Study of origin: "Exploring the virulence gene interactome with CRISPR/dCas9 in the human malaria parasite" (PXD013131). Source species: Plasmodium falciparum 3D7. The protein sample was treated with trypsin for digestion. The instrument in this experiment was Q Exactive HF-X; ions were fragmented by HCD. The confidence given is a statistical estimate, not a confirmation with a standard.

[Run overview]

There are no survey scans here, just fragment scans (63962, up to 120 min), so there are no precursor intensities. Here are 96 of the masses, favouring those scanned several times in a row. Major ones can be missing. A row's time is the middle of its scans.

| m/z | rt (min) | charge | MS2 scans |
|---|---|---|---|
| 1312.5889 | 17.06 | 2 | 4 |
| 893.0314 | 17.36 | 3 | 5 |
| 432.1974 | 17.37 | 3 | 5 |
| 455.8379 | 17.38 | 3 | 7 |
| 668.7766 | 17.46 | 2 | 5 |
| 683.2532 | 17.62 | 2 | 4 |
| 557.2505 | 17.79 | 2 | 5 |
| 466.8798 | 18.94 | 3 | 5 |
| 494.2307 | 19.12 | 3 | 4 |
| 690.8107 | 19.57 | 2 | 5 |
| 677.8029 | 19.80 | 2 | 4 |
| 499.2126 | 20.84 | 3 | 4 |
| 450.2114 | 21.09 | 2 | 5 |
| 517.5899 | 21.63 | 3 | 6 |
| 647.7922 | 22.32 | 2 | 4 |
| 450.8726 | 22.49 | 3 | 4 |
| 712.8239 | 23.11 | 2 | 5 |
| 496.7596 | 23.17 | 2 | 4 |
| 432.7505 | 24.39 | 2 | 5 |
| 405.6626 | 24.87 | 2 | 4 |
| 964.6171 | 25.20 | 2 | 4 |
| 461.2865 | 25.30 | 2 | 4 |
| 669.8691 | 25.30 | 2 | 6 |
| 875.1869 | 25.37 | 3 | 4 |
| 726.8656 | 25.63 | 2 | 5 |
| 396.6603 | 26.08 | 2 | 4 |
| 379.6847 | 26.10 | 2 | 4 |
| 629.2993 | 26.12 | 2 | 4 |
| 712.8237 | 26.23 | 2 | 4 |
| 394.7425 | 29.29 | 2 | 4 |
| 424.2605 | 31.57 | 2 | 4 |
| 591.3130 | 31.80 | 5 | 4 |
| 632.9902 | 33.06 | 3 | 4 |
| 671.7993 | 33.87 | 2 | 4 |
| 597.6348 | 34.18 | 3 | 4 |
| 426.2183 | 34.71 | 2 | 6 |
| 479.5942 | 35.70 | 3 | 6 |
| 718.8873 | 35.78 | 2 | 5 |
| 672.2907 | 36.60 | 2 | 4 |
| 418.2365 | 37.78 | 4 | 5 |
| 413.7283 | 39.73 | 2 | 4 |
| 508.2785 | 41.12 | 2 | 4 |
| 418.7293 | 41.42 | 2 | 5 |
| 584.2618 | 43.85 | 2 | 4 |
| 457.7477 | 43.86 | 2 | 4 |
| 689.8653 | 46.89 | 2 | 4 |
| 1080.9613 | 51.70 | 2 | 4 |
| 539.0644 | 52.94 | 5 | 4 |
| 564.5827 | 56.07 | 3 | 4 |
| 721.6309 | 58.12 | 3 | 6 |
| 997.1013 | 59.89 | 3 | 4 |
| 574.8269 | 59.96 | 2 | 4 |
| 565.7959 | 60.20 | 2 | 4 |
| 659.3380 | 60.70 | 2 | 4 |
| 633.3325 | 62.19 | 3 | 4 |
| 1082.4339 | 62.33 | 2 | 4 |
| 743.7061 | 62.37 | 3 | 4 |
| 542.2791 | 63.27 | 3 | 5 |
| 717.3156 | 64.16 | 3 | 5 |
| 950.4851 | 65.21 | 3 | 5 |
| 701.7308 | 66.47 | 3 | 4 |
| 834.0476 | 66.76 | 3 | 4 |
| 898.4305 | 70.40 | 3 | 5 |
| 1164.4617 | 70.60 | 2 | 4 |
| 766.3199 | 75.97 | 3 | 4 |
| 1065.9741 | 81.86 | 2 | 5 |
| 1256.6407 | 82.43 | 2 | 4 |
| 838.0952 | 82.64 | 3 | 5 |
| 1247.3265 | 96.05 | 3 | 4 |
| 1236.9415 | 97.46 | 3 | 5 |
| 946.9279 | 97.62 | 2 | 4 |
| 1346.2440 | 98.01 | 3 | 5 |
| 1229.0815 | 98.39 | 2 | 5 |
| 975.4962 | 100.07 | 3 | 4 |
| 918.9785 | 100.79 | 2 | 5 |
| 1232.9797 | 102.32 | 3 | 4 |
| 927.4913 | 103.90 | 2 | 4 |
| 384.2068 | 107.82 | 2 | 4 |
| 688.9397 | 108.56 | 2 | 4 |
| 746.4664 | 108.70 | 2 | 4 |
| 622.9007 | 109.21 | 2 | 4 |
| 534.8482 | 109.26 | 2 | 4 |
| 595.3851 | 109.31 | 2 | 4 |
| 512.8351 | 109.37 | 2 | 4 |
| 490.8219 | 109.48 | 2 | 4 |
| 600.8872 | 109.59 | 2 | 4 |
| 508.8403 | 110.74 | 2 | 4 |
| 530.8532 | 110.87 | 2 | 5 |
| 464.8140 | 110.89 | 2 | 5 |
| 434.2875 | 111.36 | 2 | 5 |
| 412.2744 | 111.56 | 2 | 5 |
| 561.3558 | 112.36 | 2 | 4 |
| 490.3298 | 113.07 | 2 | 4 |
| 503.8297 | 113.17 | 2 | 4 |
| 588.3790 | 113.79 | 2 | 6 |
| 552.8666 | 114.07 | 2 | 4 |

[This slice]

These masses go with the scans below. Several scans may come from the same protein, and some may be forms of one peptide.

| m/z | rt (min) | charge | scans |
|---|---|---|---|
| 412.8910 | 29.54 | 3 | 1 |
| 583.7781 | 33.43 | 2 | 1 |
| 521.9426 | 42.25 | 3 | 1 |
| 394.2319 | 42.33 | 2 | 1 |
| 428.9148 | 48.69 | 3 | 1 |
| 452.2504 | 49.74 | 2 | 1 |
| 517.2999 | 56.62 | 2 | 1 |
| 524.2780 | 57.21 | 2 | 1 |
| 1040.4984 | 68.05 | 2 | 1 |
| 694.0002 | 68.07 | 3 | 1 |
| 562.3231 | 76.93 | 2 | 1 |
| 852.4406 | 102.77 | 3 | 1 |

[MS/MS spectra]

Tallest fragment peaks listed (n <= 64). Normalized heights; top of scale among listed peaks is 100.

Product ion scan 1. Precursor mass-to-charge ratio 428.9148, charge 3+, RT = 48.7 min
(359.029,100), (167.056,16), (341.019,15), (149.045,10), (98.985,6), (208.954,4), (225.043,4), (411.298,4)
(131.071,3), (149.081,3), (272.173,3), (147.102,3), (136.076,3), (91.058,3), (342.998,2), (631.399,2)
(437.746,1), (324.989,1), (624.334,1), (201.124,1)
Ranked matches:
* ISPLHLTQFTK [fairly high, 90%]
Peak labels: 624.334 [y5], 437.746 [y7++ +HL], 201.124 [b2 +IS]

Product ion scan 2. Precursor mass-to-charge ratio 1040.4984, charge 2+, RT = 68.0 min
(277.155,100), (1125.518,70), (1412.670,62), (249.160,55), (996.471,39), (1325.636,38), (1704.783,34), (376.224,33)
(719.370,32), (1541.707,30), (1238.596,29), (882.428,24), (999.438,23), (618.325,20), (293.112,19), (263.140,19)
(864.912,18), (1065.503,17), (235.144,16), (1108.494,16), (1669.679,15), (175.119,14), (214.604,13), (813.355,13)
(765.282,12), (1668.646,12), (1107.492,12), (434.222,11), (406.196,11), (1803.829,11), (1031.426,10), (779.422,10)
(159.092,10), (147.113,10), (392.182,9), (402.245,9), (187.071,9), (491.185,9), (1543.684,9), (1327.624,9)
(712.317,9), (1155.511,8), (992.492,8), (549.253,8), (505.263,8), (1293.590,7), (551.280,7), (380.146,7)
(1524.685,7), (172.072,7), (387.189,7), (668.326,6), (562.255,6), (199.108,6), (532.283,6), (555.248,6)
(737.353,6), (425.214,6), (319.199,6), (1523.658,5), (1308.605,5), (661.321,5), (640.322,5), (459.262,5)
Ranked matches:
* LYVYESSIENYTSENLR [high, 99%]
Peak labels: 175.119 [y1 +R], 402.245 [y3 +NL], 618.325 [y5 +SE], 719.370 [y6 +T], 882.428 [y7 +Y], 996.471 [y8 +N], 1125.518 [y9 +E], 1238.596 [y10 +I], 1325.636 [y11 +S], 1412.670 [y12 +S], 1541.707 [y13 +E], 1704.783 [y14 +Y], 1803.829 [y15 +V], 277.155 [b2 +LY], 376.224 [b3 +V], 668.326 [b5 +YE], 1107.492 [y9-H2O], 1108.494 [y9-NH3], 1308.605 [y11-NH3], 1524.685 [y13-NH3], 737.353 [b6-H2O], 249.160 [a2], 235.144 [int. YV-CO], 263.140 [int. YV], 293.112 [int. YE], 380.146 [int. YES], 392.182 [int. VYE], 555.248 [int. YVYE]

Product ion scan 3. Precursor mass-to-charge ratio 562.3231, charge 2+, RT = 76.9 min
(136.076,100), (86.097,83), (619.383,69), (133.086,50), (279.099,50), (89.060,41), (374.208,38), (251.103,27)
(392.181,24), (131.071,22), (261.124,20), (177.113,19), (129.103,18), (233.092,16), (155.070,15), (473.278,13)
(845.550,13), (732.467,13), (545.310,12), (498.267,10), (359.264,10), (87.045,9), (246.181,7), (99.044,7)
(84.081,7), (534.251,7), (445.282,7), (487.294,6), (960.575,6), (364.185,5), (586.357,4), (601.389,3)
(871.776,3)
Ranked matches:
* YDLIPYLVK [high, 99%]
Peak labels: 246.181 [y2 +VK], 359.264 [y3 +L], 619.383 [y5 +PY], 732.467 [y6 +I], 845.550 [y7 +L], 960.575 [y8 +D], 279.099 [b2 +YD], 392.181 [b3 +L], 129.103 [y1-H2O], 251.103 [a2], 364.185 [a3], 261.124 [int. PY], 374.208 [int. IPY], 473.278 [int. PYLV], 487.294 [int. LIPY], 84.081 [Imm-K-NH3], 86.097 [Imm-L/I], 136.076 [Imm-Y]

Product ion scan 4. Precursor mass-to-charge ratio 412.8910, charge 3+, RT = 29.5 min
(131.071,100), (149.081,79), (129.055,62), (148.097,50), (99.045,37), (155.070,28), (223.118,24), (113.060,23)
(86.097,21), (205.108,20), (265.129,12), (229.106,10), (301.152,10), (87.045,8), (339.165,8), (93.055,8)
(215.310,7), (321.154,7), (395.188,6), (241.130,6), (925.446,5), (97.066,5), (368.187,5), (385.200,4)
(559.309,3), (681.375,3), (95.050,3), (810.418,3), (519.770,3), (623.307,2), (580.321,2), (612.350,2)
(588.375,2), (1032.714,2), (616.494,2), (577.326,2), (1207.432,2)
Ranked matches:
* VVLDETNKYR [fairly high, 90%]
Peak labels: 580.321 [y4], 681.375 [y5 +T], 810.418 [y6 +E], 925.446 [y7 +D], 519.770 [y8++ +L], 86.097 [Imm-L/I]

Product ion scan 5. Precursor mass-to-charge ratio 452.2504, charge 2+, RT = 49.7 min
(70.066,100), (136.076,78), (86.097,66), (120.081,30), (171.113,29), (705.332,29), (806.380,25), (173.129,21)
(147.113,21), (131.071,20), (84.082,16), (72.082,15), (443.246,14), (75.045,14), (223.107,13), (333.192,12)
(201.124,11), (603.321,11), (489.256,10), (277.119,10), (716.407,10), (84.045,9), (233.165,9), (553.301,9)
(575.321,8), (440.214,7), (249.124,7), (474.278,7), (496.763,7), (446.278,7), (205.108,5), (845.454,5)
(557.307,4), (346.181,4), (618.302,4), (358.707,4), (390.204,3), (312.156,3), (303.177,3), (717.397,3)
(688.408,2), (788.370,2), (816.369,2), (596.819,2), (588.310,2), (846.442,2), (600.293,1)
Ranked matches:
* QSIELWK [high, 98%]
Peak labels: 147.113 [y1 +K], 333.192 [y2 +W], 446.278 [y3 +L], 575.321 [y4 +E], 688.408 [y5 +I], 557.307 [y4-H2O], 312.156 [b3-NH3], 440.214 [b4-H2O], 553.301 [b5-H2O], 443.246 [precursor-H2O++], 84.045 [Imm-E-H2O], 84.082 [Imm-K-NH3], 86.097 [Imm-L/I]

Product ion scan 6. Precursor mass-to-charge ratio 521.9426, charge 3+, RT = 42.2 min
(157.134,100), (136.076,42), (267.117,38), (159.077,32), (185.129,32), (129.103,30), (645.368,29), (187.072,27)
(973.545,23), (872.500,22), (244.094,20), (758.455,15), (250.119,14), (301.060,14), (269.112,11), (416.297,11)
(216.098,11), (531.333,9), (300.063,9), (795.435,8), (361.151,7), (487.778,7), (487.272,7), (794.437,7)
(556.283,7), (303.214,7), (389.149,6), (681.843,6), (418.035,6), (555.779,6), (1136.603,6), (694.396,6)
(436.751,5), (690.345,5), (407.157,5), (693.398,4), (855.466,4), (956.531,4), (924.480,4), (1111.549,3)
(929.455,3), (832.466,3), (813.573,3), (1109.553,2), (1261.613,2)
Ranked matches:
* ALENYTNINDIKR [high, 99%]
Peak labels: 303.214 [y2 +KR], 416.297 [y3 +I], 531.333 [y4 +D], 645.368 [y5 +N], 758.455 [y6 +I], 872.500 [y7 +N], 436.751 [y7++], 973.545 [y8 +T], 487.272 [y8++], 1136.603 [y9 +Y], 690.345 [y11++ +EN], 185.129 [b2 +AL], 1261.613 [b11], 855.466 [y7-NH3], 956.531 [y8-NH3], 681.843 [y11-NH3++], 157.134 [a2], 216.098 [int. TN], 244.094 [int. EN], 407.157 [int. ENY], 136.076 [Imm-Y], 487.778 [y8++ isotope]

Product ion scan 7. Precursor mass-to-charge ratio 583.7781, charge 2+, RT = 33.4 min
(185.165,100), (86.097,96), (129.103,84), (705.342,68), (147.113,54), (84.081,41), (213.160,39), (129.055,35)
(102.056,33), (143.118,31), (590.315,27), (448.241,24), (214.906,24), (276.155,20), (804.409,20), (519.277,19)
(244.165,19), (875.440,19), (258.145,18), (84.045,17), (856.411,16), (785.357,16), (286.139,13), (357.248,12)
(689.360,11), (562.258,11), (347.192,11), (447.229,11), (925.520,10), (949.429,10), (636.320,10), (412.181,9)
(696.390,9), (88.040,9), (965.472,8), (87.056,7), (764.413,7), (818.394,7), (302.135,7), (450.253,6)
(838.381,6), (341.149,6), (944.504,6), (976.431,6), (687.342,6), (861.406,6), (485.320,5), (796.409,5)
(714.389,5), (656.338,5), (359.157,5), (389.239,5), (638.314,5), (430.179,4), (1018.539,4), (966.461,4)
Ranked matches:
* NSFEHYIEK [fairly high, 95%]
Peak labels: 147.113 [y1 +K], 276.155 [y2 +E], 389.239 [y3 +I], 689.360 [y5 +HY], 965.472 [y7 +FE], 129.103 [y1-H2O], 258.145 [y2-H2O], 87.056 [a1], 84.045 [Imm-E-H2O], 84.081 [Imm-K-NH3], 86.097 [Imm-L/I], 102.056 [Imm-E]

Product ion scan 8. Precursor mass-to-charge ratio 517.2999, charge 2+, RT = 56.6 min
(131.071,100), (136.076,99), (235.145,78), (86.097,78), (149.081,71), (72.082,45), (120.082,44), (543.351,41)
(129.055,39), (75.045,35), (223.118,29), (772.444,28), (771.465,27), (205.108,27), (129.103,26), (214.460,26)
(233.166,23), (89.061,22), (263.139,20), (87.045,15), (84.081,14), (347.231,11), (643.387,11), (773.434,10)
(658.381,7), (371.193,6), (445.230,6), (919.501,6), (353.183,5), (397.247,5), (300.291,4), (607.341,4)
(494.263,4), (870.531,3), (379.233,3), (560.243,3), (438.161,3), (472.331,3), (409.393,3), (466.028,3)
Ranked matches:
* YVLDPVSIK [high, 99%]
Peak labels: 347.231 [y3 +SIK], 543.351 [y5 +PV], 658.381 [y6 +D], 771.465 [y7 +L], 870.531 [y8 +V], 263.139 [b2 +YV], 129.103 [y1-H2O], 235.145 [a2], 397.247 [int. PVSI], 72.082 [Imm-V], 84.081 [Imm-K-NH3], 86.097 [Imm-L/I], 136.076 [Imm-Y]

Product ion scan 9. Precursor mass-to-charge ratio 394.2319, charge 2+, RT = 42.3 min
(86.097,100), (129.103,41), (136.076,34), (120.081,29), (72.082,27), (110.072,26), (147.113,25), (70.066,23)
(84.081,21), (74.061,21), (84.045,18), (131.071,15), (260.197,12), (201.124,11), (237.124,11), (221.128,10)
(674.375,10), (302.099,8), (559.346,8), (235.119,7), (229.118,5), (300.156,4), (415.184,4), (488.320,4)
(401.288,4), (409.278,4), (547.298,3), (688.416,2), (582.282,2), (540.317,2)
Ranked matches:
* LDDALLK [high, 98%]
Peak labels: 147.113 [y1 +K], 260.197 [y2 +L], 559.346 [y5 +DAL], 674.375 [y6 +D], 229.118 [b2 +LD], 415.184 [b4 +DA], 129.103 [y1-H2O], 201.124 [a2], 300.156 [int. DAL], 302.099 [int. DDA], 84.081 [Imm-K-NH3], 86.097 [Imm-L/I]

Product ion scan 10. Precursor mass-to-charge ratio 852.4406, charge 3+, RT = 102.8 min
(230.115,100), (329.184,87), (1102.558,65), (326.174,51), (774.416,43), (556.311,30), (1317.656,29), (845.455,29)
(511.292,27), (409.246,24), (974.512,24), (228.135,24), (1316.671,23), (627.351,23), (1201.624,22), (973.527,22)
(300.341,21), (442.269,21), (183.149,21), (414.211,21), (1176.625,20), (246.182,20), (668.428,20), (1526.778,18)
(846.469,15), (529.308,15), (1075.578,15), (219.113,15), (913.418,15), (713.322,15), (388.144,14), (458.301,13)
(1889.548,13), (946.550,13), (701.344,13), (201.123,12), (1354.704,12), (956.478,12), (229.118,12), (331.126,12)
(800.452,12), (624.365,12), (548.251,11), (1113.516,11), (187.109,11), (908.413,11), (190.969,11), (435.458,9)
Ranked matches:
* TQVISLGTNDPLDVEQAFAFYVK [high, 99%]
Peak labels: 246.182 [y2 +VK], 409.246 [y3 +Y], 556.311 [y4 +F], 627.351 [y5 +A], 774.416 [y6 +F], 845.455 [y7 +A], 973.527 [y8 +Q], 1102.558 [y9 +E], 1201.624 [y10 +V], 1316.671 [y11 +D], 1526.778 [y13 +PL], 230.115 [b2 +TQ], 329.184 [b3 +V], 442.269 [b4 +I], 529.308 [b5 +S], 800.452 [b8 +LGT], 1354.704 [b13], 956.478 [y8-NH3], 511.292 [b5-H2O], 624.365 [b6-H2O], 201.123 [int. IS], 219.113 [int. AF], 228.135 [int. QV], 229.118 [int. LD], 326.174 [int. DPL], 331.126 [int. TND], 388.144 [int. GTND]

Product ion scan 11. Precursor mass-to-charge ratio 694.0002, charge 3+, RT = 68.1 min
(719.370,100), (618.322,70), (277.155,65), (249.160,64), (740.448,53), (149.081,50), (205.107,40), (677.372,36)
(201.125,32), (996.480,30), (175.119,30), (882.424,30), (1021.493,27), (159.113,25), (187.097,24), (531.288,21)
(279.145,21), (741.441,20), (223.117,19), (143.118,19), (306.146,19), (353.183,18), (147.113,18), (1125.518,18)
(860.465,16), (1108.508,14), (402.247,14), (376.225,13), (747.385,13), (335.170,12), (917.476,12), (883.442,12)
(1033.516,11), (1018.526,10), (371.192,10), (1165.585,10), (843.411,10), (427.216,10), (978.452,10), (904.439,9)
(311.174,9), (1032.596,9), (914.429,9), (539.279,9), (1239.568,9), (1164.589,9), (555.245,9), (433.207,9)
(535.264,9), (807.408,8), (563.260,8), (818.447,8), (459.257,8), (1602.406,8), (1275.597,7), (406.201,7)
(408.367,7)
The same neutral mass as scan 2, at another charge and at about the same time. Recurring here: scan 2's b3, y1, y3, y5, y6, y7, y8 and y9.
Ranked matches:
* LYVYESSIENYTSENLR [high, 99%]
Peak labels: 175.119 [y1 +R], 402.247 [y3 +NL], 531.288 [y4 +E], 618.322 [y5 +S], 719.370 [y6 +T], 882.424 [y7 +Y], 996.480 [y8 +N], 1125.518 [y9 +E], 563.260 [y9++], 277.155 [b2 +LY], 376.225 [b3 +V], 539.279 [b4 +Y], 433.207 [y7-NH3++], 978.452 [y8-H2O], 1108.508 [y9-NH3], 249.160 [a2], 201.125 [int. SI], 555.245 [int. YVYE]

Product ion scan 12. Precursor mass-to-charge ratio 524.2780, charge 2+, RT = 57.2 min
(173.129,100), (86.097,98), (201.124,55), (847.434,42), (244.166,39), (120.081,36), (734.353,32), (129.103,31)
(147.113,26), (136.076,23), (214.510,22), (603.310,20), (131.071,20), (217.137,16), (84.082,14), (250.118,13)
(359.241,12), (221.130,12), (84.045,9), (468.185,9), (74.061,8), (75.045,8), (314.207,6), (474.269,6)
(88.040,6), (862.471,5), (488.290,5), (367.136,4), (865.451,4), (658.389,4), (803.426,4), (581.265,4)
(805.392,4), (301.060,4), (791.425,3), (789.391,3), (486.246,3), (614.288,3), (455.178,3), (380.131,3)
Ranked matches:
* SILMEDLAR [high, 98%]
Peak labels: 359.241 [y3 +LAR], 474.269 [y4 +D], 603.310 [y5 +E], 734.353 [y6 +M], 847.434 [y7 +L], 201.124 [b2 +SI], 314.207 [b3 +L], 173.129 [a2], 84.045 [Imm-E-H2O], 86.097 [Imm-L/I], 88.040 [Imm-D]

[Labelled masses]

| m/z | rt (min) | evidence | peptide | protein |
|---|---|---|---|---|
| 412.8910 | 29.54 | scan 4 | VVLDETNKYR | Clathrin heavy chain (Q8I5L6) |
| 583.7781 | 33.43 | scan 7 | NSFEHYIEK | Regulator of chromosome condensation-PP1-interacting protein (Q8I2V4) |
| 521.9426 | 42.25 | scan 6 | ALENYTNINDIKR | Clathrin heavy chain (Q8I5L6) |
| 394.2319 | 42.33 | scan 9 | LDDALLK | NE-rich protein (Q8IBL5) |
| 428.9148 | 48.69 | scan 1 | ISPLHLTQFTK | NE-rich protein (Q8IBL5) |
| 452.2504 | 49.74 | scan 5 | QSIELWK | Clathrin heavy chain (Q8I5L6) |
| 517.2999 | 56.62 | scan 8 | YVLDPVSIK | PF3D7_0316600 |
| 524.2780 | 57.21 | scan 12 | SILMEDLAR | Mitochondrial-processing peptidase subunit alpha, putative (Q8I3N3) |
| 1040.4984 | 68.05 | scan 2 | LYVYESSIENYTSENLR | Mitochondrial-processing peptidase subunit alpha, putative (Q8I3N3) |
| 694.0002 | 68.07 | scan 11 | LYVYESSIENYTSENLR | Mitochondrial-processing peptidase subunit alpha, putative (Q8I3N3) |
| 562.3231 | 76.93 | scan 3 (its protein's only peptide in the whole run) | YDLIPYLVK | Translation initiation factor eIF2B subunit gamma (A0A5K1K977) (rests on one peptide) |
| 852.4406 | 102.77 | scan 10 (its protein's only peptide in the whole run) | TQVISLGTNDPLDVEQAFAFYVK | FLN (rests on one peptide) |

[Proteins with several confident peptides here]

- Scans 1 and 9: 2 peptides of NE-rich protein (PF3D7_0723800, Q8IBL5). These scans cover residues 480-490 and 1384-1390 of its 2190 residues.
- Scans 2, 11 and 12: 2 peptides of Mitochondrial-processing peptidase subunit alpha, putative (PF3D7_0523100, Q8I3N3). These scans cover residues 258-274 and 464-472 of its 534 residues.
- Scans 4, 5 and 6: 3 peptides of Clathrin heavy chain (PF3D7_1219100, Q8I5L6). These scans cover residues 744-756 and 1158-1174 of its 1997 residues.